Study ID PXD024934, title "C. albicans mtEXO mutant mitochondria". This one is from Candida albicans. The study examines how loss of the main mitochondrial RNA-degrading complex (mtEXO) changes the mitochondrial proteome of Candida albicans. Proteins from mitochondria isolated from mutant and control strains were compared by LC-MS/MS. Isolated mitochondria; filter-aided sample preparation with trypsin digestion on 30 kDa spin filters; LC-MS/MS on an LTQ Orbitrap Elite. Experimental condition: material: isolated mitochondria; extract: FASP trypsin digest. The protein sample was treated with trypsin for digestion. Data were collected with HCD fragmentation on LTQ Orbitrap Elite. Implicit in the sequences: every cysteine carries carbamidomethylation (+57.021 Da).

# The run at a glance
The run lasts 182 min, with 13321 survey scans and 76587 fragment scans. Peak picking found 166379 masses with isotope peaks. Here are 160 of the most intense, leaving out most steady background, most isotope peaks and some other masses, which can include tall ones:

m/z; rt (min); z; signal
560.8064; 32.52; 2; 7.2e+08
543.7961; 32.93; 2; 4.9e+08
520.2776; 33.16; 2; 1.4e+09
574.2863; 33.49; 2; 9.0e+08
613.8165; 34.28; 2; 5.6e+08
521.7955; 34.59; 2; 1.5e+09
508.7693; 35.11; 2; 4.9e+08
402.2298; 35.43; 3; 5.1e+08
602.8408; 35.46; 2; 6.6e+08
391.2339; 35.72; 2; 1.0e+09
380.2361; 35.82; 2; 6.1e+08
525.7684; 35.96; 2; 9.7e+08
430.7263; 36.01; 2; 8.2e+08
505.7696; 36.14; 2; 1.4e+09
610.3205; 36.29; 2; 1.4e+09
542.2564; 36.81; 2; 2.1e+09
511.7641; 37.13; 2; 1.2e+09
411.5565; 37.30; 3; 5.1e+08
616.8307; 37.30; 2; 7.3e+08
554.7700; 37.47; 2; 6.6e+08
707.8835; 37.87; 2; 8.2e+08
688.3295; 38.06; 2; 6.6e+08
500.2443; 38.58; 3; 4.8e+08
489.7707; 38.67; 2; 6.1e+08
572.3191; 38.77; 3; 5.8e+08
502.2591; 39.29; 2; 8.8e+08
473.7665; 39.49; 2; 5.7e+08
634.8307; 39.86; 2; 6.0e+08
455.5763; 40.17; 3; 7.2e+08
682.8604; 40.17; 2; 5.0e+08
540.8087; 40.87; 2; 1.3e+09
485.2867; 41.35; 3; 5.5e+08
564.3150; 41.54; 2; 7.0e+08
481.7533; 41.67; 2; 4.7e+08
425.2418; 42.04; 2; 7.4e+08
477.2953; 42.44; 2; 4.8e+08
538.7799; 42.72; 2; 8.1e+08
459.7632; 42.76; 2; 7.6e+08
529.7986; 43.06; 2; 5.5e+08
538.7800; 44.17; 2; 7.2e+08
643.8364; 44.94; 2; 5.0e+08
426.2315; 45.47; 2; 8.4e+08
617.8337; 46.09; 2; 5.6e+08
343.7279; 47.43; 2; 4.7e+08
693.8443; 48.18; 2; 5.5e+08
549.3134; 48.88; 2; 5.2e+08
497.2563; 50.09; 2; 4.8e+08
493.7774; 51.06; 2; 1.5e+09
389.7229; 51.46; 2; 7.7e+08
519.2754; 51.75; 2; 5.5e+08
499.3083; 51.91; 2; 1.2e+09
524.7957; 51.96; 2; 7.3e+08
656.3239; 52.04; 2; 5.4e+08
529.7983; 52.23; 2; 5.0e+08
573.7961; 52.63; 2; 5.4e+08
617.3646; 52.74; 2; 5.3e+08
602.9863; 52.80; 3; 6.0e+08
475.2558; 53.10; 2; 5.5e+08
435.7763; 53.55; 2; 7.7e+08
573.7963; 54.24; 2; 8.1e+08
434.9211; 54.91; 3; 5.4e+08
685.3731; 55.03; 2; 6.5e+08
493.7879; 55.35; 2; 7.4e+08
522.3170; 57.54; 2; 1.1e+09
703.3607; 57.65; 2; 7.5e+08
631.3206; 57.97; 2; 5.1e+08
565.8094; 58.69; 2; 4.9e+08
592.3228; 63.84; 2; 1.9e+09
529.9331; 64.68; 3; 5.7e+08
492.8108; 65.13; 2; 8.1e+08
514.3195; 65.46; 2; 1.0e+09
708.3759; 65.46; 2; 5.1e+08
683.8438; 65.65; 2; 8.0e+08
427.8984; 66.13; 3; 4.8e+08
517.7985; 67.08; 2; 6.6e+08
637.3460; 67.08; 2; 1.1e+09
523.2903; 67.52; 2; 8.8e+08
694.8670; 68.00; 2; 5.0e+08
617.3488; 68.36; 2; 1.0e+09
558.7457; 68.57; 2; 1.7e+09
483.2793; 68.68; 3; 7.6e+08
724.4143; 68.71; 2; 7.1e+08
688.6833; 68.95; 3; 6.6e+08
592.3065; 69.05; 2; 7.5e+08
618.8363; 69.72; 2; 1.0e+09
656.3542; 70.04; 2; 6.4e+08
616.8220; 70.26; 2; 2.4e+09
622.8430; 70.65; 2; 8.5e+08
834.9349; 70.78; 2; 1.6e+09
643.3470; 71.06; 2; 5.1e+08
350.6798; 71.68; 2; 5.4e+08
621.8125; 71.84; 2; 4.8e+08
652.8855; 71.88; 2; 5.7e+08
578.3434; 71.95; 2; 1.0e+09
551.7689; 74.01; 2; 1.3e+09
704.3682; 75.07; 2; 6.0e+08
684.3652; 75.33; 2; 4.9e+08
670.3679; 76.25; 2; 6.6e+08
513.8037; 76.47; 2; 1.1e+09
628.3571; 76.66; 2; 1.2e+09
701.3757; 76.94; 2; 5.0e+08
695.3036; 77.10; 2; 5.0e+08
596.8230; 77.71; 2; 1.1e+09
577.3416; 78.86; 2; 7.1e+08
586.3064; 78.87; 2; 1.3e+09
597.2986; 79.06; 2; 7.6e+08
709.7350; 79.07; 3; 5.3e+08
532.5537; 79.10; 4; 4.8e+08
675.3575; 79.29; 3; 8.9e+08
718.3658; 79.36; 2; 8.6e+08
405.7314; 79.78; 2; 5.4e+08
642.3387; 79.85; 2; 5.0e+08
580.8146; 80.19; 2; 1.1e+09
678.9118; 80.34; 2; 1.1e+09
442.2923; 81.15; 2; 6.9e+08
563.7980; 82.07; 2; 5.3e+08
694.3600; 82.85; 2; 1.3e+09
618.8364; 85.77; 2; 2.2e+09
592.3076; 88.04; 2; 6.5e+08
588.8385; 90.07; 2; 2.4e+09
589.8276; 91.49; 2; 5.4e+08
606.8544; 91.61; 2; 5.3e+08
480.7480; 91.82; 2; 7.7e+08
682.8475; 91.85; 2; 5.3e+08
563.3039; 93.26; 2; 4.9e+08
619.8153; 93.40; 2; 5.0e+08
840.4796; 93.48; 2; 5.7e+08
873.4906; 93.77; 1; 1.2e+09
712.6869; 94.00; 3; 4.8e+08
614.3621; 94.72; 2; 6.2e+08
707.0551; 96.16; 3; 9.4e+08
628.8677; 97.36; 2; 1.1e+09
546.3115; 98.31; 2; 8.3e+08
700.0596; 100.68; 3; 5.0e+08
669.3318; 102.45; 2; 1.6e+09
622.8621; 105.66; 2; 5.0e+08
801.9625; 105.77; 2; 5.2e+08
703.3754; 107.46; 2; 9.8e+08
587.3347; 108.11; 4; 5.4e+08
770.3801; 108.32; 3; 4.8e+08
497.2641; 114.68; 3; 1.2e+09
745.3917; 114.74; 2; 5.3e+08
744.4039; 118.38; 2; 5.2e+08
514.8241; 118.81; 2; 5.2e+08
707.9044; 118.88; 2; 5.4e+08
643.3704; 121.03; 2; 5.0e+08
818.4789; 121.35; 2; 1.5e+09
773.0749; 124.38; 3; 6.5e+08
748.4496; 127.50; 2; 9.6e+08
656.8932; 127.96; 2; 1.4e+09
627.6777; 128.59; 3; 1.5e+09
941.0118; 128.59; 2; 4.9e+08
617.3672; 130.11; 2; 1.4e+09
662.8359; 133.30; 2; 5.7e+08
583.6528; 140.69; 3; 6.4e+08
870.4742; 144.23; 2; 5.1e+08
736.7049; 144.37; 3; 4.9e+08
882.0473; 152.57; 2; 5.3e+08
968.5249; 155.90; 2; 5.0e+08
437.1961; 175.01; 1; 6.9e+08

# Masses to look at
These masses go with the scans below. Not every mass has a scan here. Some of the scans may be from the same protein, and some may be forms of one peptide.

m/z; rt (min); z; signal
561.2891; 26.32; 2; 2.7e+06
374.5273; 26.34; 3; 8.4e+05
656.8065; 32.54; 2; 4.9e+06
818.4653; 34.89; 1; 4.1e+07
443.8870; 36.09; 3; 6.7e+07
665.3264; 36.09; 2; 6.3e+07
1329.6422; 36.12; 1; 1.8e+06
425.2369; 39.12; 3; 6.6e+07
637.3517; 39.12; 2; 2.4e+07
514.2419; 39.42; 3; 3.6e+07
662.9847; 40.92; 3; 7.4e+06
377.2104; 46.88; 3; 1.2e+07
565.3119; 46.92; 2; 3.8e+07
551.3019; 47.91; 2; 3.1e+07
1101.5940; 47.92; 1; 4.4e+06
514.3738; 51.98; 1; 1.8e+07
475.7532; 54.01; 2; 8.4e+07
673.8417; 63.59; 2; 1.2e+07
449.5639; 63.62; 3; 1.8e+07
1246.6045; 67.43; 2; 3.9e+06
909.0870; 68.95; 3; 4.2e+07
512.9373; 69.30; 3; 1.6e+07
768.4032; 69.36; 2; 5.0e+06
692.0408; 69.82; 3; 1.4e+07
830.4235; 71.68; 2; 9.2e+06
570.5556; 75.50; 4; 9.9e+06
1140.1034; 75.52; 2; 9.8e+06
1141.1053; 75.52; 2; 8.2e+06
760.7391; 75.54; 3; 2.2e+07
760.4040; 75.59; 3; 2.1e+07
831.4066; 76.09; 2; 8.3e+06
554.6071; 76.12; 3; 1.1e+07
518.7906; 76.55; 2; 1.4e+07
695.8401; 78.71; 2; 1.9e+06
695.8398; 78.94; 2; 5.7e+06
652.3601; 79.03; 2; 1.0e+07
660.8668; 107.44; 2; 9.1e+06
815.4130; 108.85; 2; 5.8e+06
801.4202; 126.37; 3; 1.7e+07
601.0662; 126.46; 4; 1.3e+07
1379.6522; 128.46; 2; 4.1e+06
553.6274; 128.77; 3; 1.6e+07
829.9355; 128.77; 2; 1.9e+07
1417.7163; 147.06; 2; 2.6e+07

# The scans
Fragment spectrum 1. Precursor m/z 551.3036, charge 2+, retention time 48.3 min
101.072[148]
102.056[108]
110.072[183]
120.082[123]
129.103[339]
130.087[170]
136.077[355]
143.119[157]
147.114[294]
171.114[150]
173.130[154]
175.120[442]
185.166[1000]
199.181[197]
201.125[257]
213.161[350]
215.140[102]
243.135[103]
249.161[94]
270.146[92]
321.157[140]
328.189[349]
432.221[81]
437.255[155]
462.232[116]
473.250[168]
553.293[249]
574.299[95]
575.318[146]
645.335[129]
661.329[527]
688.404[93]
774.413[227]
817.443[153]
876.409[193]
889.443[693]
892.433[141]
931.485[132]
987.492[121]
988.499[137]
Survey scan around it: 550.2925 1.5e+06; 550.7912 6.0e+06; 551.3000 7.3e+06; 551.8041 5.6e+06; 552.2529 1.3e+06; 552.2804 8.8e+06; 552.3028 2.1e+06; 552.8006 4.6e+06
Identified fragments:
y1	175.12
y4	473.25
y5	574.30
y6	661.33
y7	774.41
y8	889.44
b2	213.16
b3	328.19
a2	185.17
IS-CO internal	173.13
IS internal	201.13
Putative peptide: LVDISTPNSR, near certain, 99%

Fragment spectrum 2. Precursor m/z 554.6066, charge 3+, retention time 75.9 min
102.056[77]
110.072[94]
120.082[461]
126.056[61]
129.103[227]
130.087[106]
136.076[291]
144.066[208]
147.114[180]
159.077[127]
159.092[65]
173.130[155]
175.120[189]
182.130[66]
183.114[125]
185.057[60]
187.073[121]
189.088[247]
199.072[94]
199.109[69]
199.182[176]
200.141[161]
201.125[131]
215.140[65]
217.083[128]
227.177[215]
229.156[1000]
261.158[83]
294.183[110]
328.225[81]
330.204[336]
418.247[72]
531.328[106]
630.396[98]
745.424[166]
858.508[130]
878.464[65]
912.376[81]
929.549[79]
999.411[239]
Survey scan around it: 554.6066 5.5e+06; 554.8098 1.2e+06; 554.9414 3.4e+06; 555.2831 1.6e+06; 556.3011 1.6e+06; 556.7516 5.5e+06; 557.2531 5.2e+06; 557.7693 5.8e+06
Identified fragments:
y1	175.12
y3	418.25
y4	531.33
y5	630.40
y6	745.42
y7	858.51
y8	929.55
b2	217.08
b2-H2O	199.07
a2	189.09
imm(E)	102.06
Putative peptide: DTNSEDAALDVIKDR, near certain, 99%

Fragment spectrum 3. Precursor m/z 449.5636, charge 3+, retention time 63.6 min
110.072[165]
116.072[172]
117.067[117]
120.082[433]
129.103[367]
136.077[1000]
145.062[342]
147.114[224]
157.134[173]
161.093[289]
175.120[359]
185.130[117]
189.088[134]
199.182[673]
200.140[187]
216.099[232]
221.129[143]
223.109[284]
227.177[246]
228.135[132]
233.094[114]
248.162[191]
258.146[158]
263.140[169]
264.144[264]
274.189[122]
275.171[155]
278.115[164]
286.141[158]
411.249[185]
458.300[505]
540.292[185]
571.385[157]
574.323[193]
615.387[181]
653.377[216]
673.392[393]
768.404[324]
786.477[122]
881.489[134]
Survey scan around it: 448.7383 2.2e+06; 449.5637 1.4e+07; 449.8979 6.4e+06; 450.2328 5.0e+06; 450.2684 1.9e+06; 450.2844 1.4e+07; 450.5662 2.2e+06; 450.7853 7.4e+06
Identified fragments:
y1	175.12
y2	274.19
y3	411.25
y4	540.29
y5	653.38
y6	768.40
y7	881.49
b2	189.09
a2	161.09
imm(H)	110.07
imm(Y)	136.08
Putative peptide: TSYNLDIEHVR, near certain, 99%

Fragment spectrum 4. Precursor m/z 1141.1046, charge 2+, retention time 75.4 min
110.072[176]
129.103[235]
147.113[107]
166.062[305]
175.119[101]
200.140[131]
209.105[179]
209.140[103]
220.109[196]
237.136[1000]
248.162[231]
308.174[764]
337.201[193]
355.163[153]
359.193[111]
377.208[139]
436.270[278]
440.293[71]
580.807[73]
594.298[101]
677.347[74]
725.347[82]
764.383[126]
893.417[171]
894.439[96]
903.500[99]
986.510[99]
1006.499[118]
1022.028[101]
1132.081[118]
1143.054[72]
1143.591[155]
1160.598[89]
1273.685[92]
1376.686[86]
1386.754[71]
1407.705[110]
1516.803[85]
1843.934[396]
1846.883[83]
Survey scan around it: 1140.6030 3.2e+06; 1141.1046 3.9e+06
Identified fragments:
y1	147.11
y2	248.16
y3	377.21
y6	677.35
y7	764.38
y8	893.42
y9	1006.50
y12	1376.69
y16	1843.93
y17 2+	986.51
y18 2+	1022.03
b2	237.14
b3	308.17
b4	436.27
b8	903.50
b10	1160.60
b10 2+	580.81
b11	1273.69
b12	1386.75
y1-H2O	129.10
y3-H2O	359.19
b10-NH3	1143.59
a2	209.14
AK internal	200.14
HA internal	209.11
HAK internal	337.20
PEQ internal	355.16
PEQIQE internal	725.35
imm(H)	110.07
Putative peptide: VHAKPEQIQEILESSNVETK with an M+2 precursor, near certain, 99%

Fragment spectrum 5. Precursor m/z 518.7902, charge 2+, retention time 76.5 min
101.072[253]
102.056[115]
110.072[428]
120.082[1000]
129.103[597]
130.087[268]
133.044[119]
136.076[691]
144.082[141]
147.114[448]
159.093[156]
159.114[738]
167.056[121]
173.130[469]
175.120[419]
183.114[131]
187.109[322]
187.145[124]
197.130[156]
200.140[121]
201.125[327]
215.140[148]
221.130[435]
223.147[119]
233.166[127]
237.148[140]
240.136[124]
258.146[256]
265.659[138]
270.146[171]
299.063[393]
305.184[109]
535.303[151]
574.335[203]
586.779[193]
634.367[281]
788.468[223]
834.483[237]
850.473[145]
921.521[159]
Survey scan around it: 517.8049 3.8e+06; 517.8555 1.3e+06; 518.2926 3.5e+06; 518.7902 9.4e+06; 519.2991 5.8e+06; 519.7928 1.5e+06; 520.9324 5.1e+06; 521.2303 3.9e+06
Identified fragments:
y1	147.11
y7	850.47
b2	187.11
y1-H2O	129.10
y1-NH3	130.09
a2	159.11
imm(E)	102.06
imm(F)	120.08
Putative peptide: SVFLNELSK, very likely, 90%

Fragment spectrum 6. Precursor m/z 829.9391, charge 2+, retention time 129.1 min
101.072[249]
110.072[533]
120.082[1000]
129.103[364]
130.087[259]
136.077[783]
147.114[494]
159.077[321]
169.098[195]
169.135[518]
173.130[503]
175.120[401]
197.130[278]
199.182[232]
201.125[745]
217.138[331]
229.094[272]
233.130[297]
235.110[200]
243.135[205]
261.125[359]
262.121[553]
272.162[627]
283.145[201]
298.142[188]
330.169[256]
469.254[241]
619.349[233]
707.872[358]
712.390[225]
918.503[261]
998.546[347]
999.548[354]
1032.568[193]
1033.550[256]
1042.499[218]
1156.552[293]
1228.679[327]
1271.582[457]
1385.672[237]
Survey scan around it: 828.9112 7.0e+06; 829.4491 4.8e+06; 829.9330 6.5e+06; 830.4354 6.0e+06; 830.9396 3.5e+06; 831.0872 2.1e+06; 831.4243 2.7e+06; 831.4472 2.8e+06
Identified fragments:
y1	147.11
y1-H2O	129.10
y1-NH3	130.09
a2	235.11
imm(Q)	101.07
imm(H)	110.07
imm(F)	120.08
Putative peptide: DFVHEVGTLCQIIK, toss-up, 60%; or other, toss-up, 40%

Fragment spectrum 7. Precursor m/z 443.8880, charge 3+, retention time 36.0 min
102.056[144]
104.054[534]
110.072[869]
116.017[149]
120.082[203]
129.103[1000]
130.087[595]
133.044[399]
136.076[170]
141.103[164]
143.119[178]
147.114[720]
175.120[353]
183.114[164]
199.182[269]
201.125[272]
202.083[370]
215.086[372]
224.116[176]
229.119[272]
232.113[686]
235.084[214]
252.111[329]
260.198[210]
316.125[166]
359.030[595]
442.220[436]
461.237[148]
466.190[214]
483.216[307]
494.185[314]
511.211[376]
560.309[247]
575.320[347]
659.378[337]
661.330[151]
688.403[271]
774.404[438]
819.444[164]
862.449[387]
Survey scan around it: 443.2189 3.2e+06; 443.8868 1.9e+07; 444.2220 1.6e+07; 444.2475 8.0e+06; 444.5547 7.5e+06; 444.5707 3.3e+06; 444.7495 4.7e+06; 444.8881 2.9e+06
Identified fragments:
y1	147.11
y2	260.20
y5	575.32
y6	688.40
y7	819.44
b4	511.21
y1-H2O	129.10
y1-NH3	130.09
b4-NH3	494.19
a1	133.04
a2	232.11
a4	483.22
NS internal	202.08
NH-CO internal	224.12
NH internal	252.11
NSN internal	316.13
imm(M)	104.05
imm(H)	110.07
Putative peptide: CVNHMINSNIK, near certain, 99%
Apparently also in the isolation window: IDVVDQAK, 2+, precursor 444.25. Ions: b2 229.12, y4 461.24, y5 560.31, y6 659.38, y7 774.40

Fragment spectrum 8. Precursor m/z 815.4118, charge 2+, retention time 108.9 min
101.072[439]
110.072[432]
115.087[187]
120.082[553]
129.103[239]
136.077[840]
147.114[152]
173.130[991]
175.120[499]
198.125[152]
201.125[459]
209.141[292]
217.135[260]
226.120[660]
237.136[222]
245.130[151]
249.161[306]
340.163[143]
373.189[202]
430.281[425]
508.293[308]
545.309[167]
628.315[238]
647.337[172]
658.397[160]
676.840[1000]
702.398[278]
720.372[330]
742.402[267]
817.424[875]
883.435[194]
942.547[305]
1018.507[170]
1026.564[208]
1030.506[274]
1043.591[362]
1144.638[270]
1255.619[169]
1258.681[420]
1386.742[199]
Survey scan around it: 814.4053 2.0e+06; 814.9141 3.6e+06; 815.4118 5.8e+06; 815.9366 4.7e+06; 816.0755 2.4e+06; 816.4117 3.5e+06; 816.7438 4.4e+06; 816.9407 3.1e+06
Identified fragments:
y1	175.12
y4	508.29
y6	720.37
y7	883.44
y8	1030.51
y10	1255.62
y10 2+	628.32
y11 2+	676.84
a2	249.16
PQF internal	373.19
imm(Q)	101.07
imm(F)	120.08
imm(Y)	136.08
Putative peptide: YIPPQFYPDGYLR with an M+1 precursor, near certain, 99%

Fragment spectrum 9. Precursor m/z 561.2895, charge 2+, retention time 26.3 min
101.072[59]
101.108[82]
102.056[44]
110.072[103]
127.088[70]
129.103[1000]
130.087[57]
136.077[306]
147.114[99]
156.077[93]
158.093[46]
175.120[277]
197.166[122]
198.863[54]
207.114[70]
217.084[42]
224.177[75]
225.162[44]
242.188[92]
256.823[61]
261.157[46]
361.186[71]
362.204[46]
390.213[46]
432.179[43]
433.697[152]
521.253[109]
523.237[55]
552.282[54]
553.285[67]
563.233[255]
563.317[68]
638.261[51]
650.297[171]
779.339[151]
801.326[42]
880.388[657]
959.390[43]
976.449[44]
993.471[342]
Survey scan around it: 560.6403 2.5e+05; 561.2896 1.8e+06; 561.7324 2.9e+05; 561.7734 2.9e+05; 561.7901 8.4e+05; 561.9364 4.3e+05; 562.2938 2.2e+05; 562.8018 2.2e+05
Identified fragments:
y1	175.12
y3	390.21
y4	521.25
y5	650.30
y6	779.34
y7	880.39
y8	993.47
b2	242.19
y1-NH3	158.09
y8-NH3	976.45
b2-H2O	224.18
b2-NH3	225.16
a1	101.11
precursor-H2O 2+	552.28
imm(Q)	101.07
imm(E)	102.06
Putative peptide: KLTEEMSQR, near certain, 99%

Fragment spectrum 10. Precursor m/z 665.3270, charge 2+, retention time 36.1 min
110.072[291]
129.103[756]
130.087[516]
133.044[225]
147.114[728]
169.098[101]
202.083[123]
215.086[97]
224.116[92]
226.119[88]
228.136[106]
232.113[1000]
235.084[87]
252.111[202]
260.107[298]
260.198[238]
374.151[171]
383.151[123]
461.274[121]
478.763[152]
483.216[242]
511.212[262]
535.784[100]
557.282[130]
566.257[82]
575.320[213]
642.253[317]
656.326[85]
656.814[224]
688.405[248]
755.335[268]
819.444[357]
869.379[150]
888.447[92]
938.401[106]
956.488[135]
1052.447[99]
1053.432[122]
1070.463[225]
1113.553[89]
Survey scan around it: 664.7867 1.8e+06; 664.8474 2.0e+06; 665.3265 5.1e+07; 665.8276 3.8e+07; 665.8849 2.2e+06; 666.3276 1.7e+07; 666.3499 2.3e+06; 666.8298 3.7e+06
Same neutral mass as scan 7, at another charge and at about the same time. Shared peaks include that scan's b4, y1, y2, y5, y6 and y7.
Identified fragments:
y1	147.11
y2	260.20
y4	461.27
y5	575.32
y6	688.41
y7	819.44
b2	260.11
b3	374.15
b4	511.21
b5	642.25
b6	755.34
b7	869.38
b9	1070.46
y1-H2O	129.10
y1-NH3	130.09
b8-H2O	938.40
b9-H2O	1052.45
b9-NH3	1053.43
a1	133.04
a2	232.11
a4	483.22
precursor-H2O 2+	656.33
precursor-NH3 2+	656.81
NS internal	202.08
NH-CO internal	224.12
IN internal	228.14
NH internal	252.11
NHM internal	383.15
imm(H)	110.07
Putative peptide: CVNHMINSNIK, near certain, 99%

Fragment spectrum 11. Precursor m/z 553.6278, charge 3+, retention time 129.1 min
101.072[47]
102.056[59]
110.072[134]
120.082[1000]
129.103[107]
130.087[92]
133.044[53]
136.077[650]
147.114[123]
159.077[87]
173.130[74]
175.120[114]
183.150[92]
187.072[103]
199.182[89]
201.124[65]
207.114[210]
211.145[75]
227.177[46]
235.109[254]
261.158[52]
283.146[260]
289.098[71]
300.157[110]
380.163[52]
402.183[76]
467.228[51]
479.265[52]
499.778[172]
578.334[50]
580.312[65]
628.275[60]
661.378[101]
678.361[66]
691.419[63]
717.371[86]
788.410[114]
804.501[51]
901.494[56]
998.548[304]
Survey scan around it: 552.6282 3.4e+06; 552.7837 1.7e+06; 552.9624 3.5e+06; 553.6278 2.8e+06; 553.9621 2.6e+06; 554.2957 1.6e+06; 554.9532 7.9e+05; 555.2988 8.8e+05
Identified fragments:
y1	147.11
y5	661.38
b5	628.28
y1-H2O	129.10
y1-NH3	130.09
a2	235.11
LCQ internal	402.18
imm(Q)	101.07
imm(E)	102.06
imm(H)	110.07
imm(F)	120.08
imm(C(cam))	133.04
Putative peptide: DFVHEVGTLCQIIK, toss-up, 60%; or other, toss-up, 40%
Apparently also in the isolation window: FYSFLPLAHIYER, 3+, precursor 552.63. Ions: y1 175.12, y3 467.23, y4 580.31, y5 717.37, y6 788.41, y7 901.49, y8 998.55

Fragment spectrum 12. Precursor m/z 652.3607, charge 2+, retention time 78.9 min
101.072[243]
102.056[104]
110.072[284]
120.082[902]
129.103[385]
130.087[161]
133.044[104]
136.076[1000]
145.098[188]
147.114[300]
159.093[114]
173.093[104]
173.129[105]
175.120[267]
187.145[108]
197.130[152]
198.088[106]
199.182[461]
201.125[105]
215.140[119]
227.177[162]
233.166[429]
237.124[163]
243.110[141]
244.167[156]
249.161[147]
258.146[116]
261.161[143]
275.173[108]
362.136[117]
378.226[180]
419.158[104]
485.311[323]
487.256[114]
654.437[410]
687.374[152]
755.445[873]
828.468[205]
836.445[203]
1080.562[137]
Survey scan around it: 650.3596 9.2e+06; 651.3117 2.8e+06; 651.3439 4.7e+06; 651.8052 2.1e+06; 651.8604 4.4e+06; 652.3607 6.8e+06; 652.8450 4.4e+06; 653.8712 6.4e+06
Identified fragments:
y1	147.11
y2	275.17
y4	485.31
y6	687.37
b2	261.16
y1-H2O	129.10
y1-NH3	130.09
y2-NH3	258.15
a2	233.17
imm(Q)	101.07
imm(F)	120.08
Putative peptide: LFNQISDPIQK with an M+1 precursor, near certain, 99%

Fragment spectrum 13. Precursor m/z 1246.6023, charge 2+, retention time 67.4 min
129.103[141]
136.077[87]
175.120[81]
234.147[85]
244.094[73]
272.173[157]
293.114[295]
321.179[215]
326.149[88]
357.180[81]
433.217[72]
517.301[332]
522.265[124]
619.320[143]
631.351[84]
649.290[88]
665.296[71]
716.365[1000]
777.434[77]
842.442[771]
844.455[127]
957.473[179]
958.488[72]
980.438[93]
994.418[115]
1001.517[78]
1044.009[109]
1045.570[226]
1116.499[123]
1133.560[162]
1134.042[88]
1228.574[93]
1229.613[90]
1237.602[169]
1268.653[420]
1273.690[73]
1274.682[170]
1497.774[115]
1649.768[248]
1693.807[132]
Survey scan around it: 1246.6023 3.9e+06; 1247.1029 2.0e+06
Identified fragments:
y2	234.15
y3	321.18
y5	517.30
y6	631.35
y8	842.44
y9	957.47
y12	1268.65
y14	1497.77
b2	293.11
b5	649.29
b8	994.42
b14	1649.77
y1-H2O	129.10
precursor-NH3 2+	1237.60
NE internal	244.09
PNN internal	326.15
EIN internal	357.18
imm(Y)	136.08
Putative peptide: YEINEETDTKPTIDPNNPVSSK with an M+1 precursor, very likely, 90%

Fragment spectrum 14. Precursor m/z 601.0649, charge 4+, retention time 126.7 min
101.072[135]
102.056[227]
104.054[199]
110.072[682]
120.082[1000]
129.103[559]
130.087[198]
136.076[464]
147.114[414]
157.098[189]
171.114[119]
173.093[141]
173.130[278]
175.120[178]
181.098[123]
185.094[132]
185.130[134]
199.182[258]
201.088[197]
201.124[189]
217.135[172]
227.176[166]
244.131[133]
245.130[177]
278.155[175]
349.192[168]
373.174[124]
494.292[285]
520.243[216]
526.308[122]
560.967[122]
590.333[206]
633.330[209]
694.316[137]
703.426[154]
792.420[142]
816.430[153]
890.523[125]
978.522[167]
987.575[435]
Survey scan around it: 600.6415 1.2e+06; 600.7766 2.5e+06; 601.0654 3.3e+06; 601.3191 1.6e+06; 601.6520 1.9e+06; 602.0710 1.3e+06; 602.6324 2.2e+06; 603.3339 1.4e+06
Identified fragments:
y1	147.11
y2	278.16
y3	349.19
y8	890.52
y9	987.58
y9 2+	494.29
y15 2+	792.42
y16 3+	560.97
b2	244.13
b3	373.17
b4	520.24
b5	633.33
y1-H2O	129.10
y1-NH3	130.09
SP-CO internal	157.10
GL internal	171.11
LS-CO internal	173.13
SP internal	185.09
LA internal	185.13
LS internal	201.12
PF-CO internal	217.14
PF internal	245.13
PPFLA internal	526.31
imm(E)	102.06
imm(M)	104.05
imm(H)	110.07
imm(F)	120.08
Putative peptide: DKEFLSPSDSGLHPPFLAIAMK with an M+1 precursor, near certain, 99%

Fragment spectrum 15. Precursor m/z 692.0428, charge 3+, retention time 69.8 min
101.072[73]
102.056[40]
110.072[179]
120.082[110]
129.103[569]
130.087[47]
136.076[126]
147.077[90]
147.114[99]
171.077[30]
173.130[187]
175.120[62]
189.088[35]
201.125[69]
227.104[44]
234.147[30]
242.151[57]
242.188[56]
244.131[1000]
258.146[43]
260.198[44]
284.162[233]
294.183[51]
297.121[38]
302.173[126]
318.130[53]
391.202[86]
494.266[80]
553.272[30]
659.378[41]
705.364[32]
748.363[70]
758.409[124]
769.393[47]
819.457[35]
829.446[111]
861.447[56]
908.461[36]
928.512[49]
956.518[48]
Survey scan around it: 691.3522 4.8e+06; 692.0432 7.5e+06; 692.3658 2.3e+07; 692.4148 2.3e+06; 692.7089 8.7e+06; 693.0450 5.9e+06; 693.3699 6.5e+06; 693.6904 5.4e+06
Identified fragments:
y1	147.11
y2	260.20
y7	758.41
y8	829.45
y9	928.51
b2	242.19
y1-H2O	129.10
y1-NH3	130.09
y16-NH3 2+	908.46
imm(Q)	101.07
imm(E)	102.06
imm(H)	110.07
imm(F)	120.08
imm(Y)	136.08
Putative peptide: LKQDFYLTHVAPSGQEIK, very likely, 90%

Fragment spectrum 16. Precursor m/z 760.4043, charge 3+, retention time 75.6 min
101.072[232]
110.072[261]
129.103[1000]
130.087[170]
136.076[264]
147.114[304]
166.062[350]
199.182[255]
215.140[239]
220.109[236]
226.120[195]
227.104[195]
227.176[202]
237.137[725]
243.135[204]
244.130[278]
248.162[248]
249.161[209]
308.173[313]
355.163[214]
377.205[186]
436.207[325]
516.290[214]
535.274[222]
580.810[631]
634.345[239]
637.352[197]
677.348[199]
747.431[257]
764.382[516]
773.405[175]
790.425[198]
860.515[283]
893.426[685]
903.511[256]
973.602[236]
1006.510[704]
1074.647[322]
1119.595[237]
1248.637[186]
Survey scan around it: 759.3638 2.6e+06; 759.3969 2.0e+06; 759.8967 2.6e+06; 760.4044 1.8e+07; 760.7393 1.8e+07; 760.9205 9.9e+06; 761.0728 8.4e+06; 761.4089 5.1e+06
Identified fragments:
y1	147.11
y2	248.16
y3	377.21
y6	677.35
y7	764.38
y8	893.43
y9	1006.51
y10	1119.60
y11	1248.64
b2	237.14
b3	308.17
b7	790.43
b8	903.51
b9 2+	516.29
b10 2+	580.81
b11 2+	637.35
y1-H2O	129.10
y1-NH3	130.09
b7-NH3	773.41
IL-CO internal	199.18
EI-CO internal	215.14
PE internal	227.10
IL internal	227.18
EI internal	243.14
PEQ internal	355.16
imm(Q)	101.07
imm(H)	110.07
Putative peptide: VHAKPEQIQEILESSNVETK, near certain, 99%

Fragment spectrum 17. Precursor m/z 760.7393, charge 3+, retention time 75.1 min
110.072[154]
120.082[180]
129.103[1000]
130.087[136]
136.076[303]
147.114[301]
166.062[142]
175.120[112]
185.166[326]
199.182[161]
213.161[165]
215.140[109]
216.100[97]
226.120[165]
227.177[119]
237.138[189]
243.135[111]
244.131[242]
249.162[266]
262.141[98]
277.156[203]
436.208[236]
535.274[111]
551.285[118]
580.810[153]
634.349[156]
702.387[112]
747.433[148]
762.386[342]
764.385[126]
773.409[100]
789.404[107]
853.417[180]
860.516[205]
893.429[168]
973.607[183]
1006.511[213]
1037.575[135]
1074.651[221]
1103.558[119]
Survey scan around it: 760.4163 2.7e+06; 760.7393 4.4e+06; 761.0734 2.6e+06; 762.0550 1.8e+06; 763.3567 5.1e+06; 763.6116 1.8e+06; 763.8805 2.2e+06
Identified fragments:
y1	147.11
y7	764.39
y8	893.43
y9	1006.51
b2	237.14
b10 2+	580.81
y1-H2O	129.10
y1-NH3	130.09
b7-NH3	773.41
imm(H)	110.07
Putative peptide: VHAKPEQIQEILESSNVETK with an M+1 precursor, very likely, 90%

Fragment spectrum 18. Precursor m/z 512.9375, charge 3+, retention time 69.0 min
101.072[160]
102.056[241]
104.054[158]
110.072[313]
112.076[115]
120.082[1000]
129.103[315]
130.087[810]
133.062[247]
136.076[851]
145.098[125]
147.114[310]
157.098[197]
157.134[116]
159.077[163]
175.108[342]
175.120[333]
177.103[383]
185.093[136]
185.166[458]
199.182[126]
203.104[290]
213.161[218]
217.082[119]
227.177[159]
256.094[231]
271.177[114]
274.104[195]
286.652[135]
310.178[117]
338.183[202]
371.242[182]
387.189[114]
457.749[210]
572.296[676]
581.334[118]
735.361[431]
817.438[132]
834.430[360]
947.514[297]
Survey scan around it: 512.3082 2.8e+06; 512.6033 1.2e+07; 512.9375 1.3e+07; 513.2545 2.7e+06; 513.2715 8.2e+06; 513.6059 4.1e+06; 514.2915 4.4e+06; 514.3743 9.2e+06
Identified fragments:
y1	175.12
y2	338.18
y4	572.30
y4 2+	286.65
y5	735.36
y6	834.43
y7	947.51
b2	203.10
b2-H2O	185.09
a2	175.11
GSE-H2O internal	256.09
GSE internal	274.10
GSEI internal	387.19
imm(E)	102.06
imm(H)	110.07
imm(Y)	136.08
Putative peptide: TTGSEILVYPHYR with an M+1 precursor, near certain, 99%

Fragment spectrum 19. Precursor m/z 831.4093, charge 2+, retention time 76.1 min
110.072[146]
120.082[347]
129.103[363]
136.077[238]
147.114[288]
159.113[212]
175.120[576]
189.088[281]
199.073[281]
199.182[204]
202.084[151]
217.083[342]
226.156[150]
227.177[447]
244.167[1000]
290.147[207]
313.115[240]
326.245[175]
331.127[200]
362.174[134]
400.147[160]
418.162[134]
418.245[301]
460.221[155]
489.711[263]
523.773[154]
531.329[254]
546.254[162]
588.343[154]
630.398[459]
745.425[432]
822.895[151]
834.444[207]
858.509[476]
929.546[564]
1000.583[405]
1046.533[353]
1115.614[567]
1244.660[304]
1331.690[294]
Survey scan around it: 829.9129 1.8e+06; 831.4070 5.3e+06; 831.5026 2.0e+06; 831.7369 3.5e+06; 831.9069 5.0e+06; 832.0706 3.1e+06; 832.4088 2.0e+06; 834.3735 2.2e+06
Same neutral mass as scan 2, in a different charge state and at about the same time. The peaks in common include scan 2's b2, y1, y3, y4, y5, y6, y7 and y8.
Identified fragments:
y1	175.12
y2	290.15
y3	418.25
y4	531.33
y5	630.40
y6	745.43
y7	858.51
y8	929.55
y9	1000.58
y10	1115.61
y11	1244.66
y12	1331.69
b2	217.08
b3	331.13
b4	418.16
b2-H2O	199.07
b3-H2O	313.12
b4-H2O	400.15
a2	189.09
precursor-NH3 2+	822.90
NS internal	202.08
Putative peptide: DTNSEDAALDVIKDR, near certain, 99%

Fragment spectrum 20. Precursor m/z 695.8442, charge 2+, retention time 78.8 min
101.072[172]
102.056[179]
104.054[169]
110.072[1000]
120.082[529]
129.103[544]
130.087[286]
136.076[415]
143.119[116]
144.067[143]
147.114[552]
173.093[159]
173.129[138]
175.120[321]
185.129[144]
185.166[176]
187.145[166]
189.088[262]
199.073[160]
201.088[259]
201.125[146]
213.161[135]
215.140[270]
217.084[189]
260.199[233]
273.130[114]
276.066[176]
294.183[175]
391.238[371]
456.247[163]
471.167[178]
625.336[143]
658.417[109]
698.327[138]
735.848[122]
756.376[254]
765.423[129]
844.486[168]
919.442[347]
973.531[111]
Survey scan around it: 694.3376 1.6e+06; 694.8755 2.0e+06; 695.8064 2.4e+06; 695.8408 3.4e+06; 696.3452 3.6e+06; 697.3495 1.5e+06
Relative to scan 2, this peptide measures about 271.12 Da lighter. Shared peaks include scan 2's b2. Shifted by that mass: scan 2's y4 to 260.20 (y2 here), y8 to 658.42 (y6 here).
Identified fragments:
y1	147.11
y2	260.20
y6	658.42
y8	844.49
y9	973.53
b2	217.08
y1-H2O	129.10
y1-NH3	130.09
b2-H2O	199.07
a2	189.09
imm(E)	102.06
Putative peptide: DTNSEDAALDVIK, near certain, 99%

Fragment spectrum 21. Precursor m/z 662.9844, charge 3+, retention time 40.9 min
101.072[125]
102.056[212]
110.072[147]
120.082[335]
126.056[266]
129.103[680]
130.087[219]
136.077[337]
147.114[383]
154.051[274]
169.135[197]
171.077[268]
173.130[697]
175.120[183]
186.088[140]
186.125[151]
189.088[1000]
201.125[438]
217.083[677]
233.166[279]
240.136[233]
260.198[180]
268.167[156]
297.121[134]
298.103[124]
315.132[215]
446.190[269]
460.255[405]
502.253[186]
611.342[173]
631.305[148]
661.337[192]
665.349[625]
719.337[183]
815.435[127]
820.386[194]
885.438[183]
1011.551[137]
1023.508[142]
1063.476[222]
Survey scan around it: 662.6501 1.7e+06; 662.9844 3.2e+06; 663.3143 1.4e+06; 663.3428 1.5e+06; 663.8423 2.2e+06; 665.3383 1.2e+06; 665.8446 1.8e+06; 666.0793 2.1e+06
Identified fragments:
y1	147.11
y2	260.20
y5	611.34
y15 2+	885.44
b2	217.08
y1-H2O	129.10
y1-NH3	130.09
a2	189.09
imm(Q)	101.07
imm(E)	102.06
imm(Y)	136.08
Putative peptide: SESIEKEQDNSQTSYLK with an M+1 precursor, very likely, 85%; or other, long shot, 15%

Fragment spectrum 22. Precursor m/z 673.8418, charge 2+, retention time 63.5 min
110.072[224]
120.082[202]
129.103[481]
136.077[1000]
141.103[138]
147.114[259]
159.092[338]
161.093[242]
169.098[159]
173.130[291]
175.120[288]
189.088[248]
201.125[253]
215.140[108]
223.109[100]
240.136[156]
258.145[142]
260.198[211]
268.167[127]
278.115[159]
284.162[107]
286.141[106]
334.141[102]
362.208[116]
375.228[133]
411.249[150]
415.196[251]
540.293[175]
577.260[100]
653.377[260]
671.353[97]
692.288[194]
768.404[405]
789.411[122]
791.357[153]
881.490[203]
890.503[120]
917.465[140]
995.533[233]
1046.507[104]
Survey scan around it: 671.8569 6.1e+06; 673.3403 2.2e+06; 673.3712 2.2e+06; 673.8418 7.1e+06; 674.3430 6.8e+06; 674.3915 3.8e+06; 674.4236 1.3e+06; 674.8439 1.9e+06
The same neutral mass as scan 3, at another charge and at about the same time. The peaks in common include scan 3's b2, y1, y3, y4, y5, y6 and y7.
Identified fragments:
y1	175.12
y3	411.25
y4	540.29
y5	653.38
y6	768.40
y7	881.49
y8	995.53
b2	189.09
b3-H2O	334.14
a2	161.09
YN internal	278.12
imm(H)	110.07
imm(Y)	136.08
Putative peptide: TSYNLDIEHVR, near certain, 99%

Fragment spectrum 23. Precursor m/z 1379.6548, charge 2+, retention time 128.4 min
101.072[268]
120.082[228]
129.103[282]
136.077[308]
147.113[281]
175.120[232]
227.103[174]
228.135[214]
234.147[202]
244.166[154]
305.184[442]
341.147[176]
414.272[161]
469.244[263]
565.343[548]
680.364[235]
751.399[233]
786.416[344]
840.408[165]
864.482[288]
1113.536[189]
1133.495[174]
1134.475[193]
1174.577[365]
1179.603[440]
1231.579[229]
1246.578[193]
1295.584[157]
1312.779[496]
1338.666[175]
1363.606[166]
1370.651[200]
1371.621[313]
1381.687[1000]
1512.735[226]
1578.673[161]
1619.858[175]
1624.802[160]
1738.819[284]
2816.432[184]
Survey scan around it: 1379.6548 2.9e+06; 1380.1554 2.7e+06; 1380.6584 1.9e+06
Identified fragments:
y1	147.11
y2	234.15
y3	305.18
y5	565.34
y6	680.36
y7	751.40
y8	864.48
y11	1179.60
y15	1624.80
b9	1133.50
b10	1246.58
b13	1578.67
y1-H2O	129.10
y22-NH3 2+	1231.58
precursor-NH3 2+	1370.65
PE internal	227.10
DQP internal	341.15
PENK internal	469.24
imm(Q)	101.07
imm(F)	120.08
imm(Y)	136.08
Putative peptide: YDQPENKEEIMSNPSMLADFIASK with an M+1 precursor, very likely, 90%

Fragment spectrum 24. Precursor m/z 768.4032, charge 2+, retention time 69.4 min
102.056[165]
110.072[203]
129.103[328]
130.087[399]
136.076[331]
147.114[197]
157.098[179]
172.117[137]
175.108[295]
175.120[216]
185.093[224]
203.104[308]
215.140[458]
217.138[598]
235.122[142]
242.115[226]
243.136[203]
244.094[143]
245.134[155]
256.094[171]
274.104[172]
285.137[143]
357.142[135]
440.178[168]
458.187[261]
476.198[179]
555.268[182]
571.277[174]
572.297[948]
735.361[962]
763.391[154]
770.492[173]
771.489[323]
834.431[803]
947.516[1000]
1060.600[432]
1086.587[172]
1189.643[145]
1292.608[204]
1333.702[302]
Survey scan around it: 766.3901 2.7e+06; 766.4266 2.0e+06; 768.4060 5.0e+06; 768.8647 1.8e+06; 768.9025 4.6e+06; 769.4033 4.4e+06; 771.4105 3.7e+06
Identified fragments:
y1	175.12
y4	572.30
y5	735.36
y6	834.43
y7	947.52
y8	1060.60
y9	1189.64
y11	1333.70
b2	203.10
b5	476.20
y4-NH3	555.27
b2-H2O	185.09
b3-H2O	242.12
b5-H2O	458.19
b6-H2O	571.28
a2	175.11
EI-CO internal	215.14
PH internal	235.12
EI internal	243.14
GSE-H2O internal	256.09
GSE internal	274.10
imm(E)	102.06
imm(H)	110.07
imm(Y)	136.08
Putative peptide: TTGSEILVYPHYR, near certain, 99%

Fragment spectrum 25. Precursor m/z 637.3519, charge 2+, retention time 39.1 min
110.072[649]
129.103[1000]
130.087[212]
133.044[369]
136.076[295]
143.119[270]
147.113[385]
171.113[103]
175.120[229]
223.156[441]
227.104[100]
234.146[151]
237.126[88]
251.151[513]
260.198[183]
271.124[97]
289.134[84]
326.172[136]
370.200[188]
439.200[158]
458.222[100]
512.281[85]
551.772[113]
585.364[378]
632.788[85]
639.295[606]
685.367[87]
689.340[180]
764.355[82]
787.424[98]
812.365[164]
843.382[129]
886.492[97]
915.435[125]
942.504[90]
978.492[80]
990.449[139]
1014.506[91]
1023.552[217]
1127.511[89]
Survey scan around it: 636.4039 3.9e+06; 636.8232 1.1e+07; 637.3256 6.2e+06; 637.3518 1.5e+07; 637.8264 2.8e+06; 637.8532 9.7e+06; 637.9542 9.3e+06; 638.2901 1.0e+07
Identified fragments:
y1	147.11
y2	260.20
y5	585.36
y7	787.42
y8	886.49
y9	1023.55
y9 2+	512.28
b2	251.15
b6	689.34
b8	915.44
b8 2+	458.22
b9	1014.51
y1-H2O	129.10
y1-NH3	130.09
b3-H2O	370.20
a2	223.16
PE internal	227.10
PEV internal	326.17
imm(H)	110.07
Putative peptide: HLHVSDPEVIK, near certain, 99%

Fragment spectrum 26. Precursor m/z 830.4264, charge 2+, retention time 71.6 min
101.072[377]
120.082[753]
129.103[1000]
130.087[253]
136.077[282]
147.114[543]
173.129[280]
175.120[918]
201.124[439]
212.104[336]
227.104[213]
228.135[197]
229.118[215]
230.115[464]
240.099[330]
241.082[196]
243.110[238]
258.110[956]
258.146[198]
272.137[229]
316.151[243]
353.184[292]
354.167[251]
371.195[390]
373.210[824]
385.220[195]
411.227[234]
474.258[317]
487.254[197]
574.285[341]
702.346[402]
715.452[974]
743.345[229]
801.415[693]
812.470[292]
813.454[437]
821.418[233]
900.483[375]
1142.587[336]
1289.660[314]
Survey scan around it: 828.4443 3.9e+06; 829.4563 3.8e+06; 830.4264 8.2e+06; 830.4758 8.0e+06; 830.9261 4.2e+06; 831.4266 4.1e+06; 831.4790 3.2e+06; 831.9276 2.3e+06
Identified fragments:
y1	147.11
y3	373.21
y4	487.25
y5	574.29
y6	702.35
y7	801.42
y8	900.48
y10	1142.59
y11	1289.66
b2	258.11
b3	371.20
y1-H2O	129.10
y1-NH3	130.09
y2-H2O	258.15
b2-H2O	240.10
b2-NH3	241.08
b3-H2O	353.18
b3-NH3	354.17
b6-NH3	743.35
a1	101.07
a2	230.12
precursor-H2O 2+	821.42
NP internal	212.10
PE internal	227.10
QV internal	228.14
NQ internal	243.11
imm(F)	120.08
Putative peptide: QEIFNQVVQSNPEK, near certain, 99%

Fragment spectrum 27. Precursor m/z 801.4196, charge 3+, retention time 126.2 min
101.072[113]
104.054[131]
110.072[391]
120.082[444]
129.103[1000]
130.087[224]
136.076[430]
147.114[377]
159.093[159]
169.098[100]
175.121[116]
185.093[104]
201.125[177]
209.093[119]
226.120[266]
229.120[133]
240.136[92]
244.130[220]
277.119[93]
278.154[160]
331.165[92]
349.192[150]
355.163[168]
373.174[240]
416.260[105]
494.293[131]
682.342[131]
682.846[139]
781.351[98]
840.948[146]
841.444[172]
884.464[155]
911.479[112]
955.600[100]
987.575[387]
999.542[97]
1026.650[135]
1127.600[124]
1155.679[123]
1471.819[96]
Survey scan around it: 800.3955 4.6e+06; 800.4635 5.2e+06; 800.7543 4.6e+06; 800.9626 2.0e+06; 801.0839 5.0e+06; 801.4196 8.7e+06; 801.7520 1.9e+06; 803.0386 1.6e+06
Identified fragments:
y1	147.11
y2	278.15
y3	349.19
y9	987.58
y9 2+	494.29
y16 2+	840.95
y17 2+	884.46
b2	244.13
b3	373.17
y1-H2O	129.10
y1-NH3	130.09
b2-H2O	226.12
b3-H2O	355.16
SP internal	185.09
LS internal	201.13
EF internal	277.12
imm(M)	104.05
imm(H)	110.07
imm(F)	120.08
y16 2+ isotope	841.44
Putative peptide: DKEFLSPSDSGLHPPFLAIAMK with an M+2 precursor, very likely, 90%

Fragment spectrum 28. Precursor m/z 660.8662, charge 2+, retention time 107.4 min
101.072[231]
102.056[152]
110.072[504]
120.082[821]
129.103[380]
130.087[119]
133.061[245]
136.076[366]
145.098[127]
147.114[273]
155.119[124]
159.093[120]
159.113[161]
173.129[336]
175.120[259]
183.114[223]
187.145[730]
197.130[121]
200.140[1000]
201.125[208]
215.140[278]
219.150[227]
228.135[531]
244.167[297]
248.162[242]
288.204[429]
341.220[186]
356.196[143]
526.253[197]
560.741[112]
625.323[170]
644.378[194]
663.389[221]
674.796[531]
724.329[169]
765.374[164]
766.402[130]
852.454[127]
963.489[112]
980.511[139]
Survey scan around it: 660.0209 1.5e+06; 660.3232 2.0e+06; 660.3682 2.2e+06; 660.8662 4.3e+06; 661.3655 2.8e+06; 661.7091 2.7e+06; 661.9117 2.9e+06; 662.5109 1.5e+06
Identified fragments:
y1	147.11
y2	248.16
y4	526.25
y5	625.32
y7	852.45
y8	980.51
b2	228.14
b3	341.22
y1-H2O	129.10
y1-NH3	130.09
y8-NH3	963.49
a2	200.14
IQN internal	356.20
imm(Q)	101.07
imm(Y)	136.08
Putative peptide: NLIQNIVYDTK, near certain, 99%

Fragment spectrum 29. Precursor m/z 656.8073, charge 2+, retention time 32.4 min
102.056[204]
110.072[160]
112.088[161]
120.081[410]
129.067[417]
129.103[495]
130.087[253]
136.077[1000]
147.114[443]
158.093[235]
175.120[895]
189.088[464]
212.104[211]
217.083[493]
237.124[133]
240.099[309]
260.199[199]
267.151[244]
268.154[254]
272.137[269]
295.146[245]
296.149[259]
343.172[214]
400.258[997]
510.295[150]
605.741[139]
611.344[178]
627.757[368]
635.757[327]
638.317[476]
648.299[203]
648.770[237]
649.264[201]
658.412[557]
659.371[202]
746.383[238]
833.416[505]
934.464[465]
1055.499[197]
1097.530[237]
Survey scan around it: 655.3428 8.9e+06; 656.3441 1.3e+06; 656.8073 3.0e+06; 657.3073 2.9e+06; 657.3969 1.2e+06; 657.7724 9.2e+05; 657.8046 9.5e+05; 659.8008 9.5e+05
Identified fragments:
y1	147.11
y2	260.20
y4	510.30
y5	611.34
y9	1055.50
y1-H2O	129.10
y1-NH3	130.09
b2-H2O	240.10
a1	102.06
precursor-NH3 2+	648.30
imm(Y)	136.08
Putative peptide: EQDNSQTSYLK, near certain, 99%
Apparently also in the isolation window: SEYTSSQLNER, 2+, precursor 657.31. Ions: y1 175.12, b2 217.08, y6 746.38, y7 833.42, y8 934.46, y9 1097.53

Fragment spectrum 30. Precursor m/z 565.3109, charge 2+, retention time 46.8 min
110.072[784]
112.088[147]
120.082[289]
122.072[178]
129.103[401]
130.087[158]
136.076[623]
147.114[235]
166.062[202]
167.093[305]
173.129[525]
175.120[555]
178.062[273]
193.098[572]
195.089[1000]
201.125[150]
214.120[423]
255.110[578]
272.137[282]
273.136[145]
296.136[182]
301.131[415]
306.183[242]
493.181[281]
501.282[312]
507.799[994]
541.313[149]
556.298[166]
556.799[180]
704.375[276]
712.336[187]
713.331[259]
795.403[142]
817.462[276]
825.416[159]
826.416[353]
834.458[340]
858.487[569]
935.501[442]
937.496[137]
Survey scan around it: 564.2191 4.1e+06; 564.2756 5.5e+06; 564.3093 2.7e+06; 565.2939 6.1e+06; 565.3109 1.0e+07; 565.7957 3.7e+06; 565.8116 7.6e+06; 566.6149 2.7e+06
Identified fragments:
y1	175.12
y5	501.28
y8	858.49
y9 2+	507.80
b2	272.14
b2-NH3	255.11
b9-H2O	937.50
precursor-NH3 2+	556.80
imm(R-NH3)	112.09
imm(F)	120.08
Putative peptide: DRPFLPGATR, very likely, 90%

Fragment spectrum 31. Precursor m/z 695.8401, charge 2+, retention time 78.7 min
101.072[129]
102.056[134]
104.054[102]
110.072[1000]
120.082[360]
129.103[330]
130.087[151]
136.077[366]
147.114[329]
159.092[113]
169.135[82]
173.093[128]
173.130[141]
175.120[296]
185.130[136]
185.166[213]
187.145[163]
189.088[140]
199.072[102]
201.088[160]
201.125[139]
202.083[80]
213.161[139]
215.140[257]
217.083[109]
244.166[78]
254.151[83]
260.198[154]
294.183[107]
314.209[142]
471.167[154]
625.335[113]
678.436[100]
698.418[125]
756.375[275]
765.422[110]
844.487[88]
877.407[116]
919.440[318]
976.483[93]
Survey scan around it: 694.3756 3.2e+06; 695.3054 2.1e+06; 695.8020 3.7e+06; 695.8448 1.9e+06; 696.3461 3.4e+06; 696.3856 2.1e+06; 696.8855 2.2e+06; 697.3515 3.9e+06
The same precursor as scan 20 and at about the same time. Recurring here: that scan's b2, y1, y2 and y8.
Identified fragments:
y1	147.11
y2	260.20
y8	844.49
b2	217.08
y1-H2O	129.10
y1-NH3	130.09
b2-H2O	199.07
a2	189.09
imm(E)	102.06
Putative peptide: DTNSEDAALDVIK, very likely, 90%

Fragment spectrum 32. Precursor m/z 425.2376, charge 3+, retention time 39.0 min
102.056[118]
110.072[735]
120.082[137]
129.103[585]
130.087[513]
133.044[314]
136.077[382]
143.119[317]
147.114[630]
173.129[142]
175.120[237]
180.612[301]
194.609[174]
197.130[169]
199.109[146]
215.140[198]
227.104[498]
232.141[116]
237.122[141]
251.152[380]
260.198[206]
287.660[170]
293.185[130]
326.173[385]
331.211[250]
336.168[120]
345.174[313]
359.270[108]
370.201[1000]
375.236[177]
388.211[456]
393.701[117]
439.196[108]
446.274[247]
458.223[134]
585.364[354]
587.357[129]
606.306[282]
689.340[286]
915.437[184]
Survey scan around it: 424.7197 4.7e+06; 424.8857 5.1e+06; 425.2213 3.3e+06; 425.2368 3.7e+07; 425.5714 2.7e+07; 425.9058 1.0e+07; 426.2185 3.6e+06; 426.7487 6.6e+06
The same neutral mass as scan 25, at another charge and at about the same time. The peaks in common include scan 25's b2, b6, b8, b8 2+, y1, y2 and y5.
Identified fragments:
y1	147.11
y2	260.20
y3	359.27
y5	585.36
y5 2+	293.19
b2	251.15
b3	388.21
b3 2+	194.61
b5 2+	287.66
b6	689.34
b6 2+	345.17
b7 2+	393.70
b8	915.44
b8 2+	458.22
y1-H2O	129.10
y1-NH3	130.09
b3-H2O	370.20
b6-H2O 2+	336.17
PE-CO internal	199.11
PE internal	227.10
PEV internal	326.17
HVSD internal	439.20
imm(E)	102.06
imm(H)	110.07
Putative peptide: HLHVSDPEVIK, near certain, 99%

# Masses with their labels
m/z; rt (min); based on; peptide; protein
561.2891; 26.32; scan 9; KLTEEMSQR; Uncharacterized protein (A0A1D8PJS8)
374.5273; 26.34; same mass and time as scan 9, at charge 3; KLTEEMSQR; Uncharacterized protein (A0A1D8PJS8)
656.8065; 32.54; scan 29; EQDNSQTSYLK; PIM1
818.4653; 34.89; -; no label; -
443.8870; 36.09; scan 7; CVNHMINSNIK; PIM1
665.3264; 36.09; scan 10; CVNHMINSNIK; PIM1
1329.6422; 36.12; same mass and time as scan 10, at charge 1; CVNHMINSNIK; PIM1
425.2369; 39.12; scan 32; HLHVSDPEVIK; PIM1
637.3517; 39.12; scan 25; HLHVSDPEVIK; PIM1
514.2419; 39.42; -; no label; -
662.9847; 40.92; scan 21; SESIEKEQDNSQTSYLK with an M+1 precursor; PIM1
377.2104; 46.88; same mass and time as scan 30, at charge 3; DRPFLPGATR; PIM1
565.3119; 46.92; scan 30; DRPFLPGATR; PIM1
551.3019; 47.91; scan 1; LVDISTPNSR; PIM1
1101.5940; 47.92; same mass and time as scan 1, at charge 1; LVDISTPNSR; PIM1
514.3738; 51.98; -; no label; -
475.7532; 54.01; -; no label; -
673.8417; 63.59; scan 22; TSYNLDIEHVR; Uncharacterized protein (A0A1D8PJS8)
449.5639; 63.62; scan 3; TSYNLDIEHVR; Uncharacterized protein (A0A1D8PJS8)
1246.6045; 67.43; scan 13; YEINEETDTKPTIDPNNPVSSK with an M+1 precursor; PIM1
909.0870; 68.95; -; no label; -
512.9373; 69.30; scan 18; TTGSEILVYPHYR with an M+1 precursor; PIM1
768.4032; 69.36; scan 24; TTGSEILVYPHYR; PIM1
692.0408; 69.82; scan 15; LKQDFYLTHVAPSGQEIK; Uncharacterized protein (A0A1D8PJS8)
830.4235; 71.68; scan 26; QEIFNQVVQSNPEK; Uncharacterized protein (A0A1D8PJS8)
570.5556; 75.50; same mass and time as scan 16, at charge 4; VHAKPEQIQEILESSNVETK; PIM1
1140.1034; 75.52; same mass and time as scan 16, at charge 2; VHAKPEQIQEILESSNVETK; PIM1
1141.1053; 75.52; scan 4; VHAKPEQIQEILESSNVETK with an M+2 precursor; PIM1
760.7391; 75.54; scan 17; VHAKPEQIQEILESSNVETK with an M+1 precursor; PIM1
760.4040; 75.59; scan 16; VHAKPEQIQEILESSNVETK; PIM1
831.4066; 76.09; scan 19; DTNSEDAALDVIKDR; PIM1
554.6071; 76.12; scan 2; DTNSEDAALDVIKDR; PIM1
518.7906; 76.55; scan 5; SVFLNELSK; Uncharacterized protein (A0A1D8PJS8)
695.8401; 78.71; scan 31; DTNSEDAALDVIK; PIM1
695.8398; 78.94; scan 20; DTNSEDAALDVIK; PIM1
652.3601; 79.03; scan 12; LFNQISDPIQK with an M+1 precursor; Uncharacterized protein (A0A1D8PJS8)
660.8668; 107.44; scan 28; NLIQNIVYDTK; Uncharacterized protein (A0A1D8PJS8)
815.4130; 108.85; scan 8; YIPPQFYPDGYLR with an M+1 precursor; Uncharacterized protein (A0A1D8PJS8)
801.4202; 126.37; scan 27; DKEFLSPSDSGLHPPFLAIAMK with an M+2 precursor; PIM1
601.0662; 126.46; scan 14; DKEFLSPSDSGLHPPFLAIAMK with an M+1 precursor; PIM1
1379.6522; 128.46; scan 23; YDQPENKEEIMSNPSMLADFIASK with an M+1 precursor; PIM1
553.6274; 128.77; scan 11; DFVHEVGTLCQIIK (uncertain); PIM1, if the peptide is right
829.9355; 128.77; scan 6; DFVHEVGTLCQIIK (uncertain); PIM1, if the peptide is right
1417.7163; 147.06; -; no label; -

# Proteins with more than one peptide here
- Scans 1, 2, 4, 7, 10, 13, 14, 16, 17, 18, 19, 20, 21, 23, 24, 25, 27, 29, 30, 31 and 32: 13 peptides of Lon protease homolog, mitochondrial (PIM1, Q5A6N1). These scans cover residues 113-134, 169-222, 233-247, 262-274, 277-303 and 345-388 of its 1078 residues. Scans 6 and 11 may belong here too.
- Scans 3, 5, 8, 9, 12, 15, 22, 26 and 28: 8 peptides of Uncharacterized protein (CAALFM_C303820CA, A0A1D8PJS8). These scans cover residues 15-23, 53-66, 104-121, 129-137, 254-264, 276-288 and 330-351 of its 399 residues.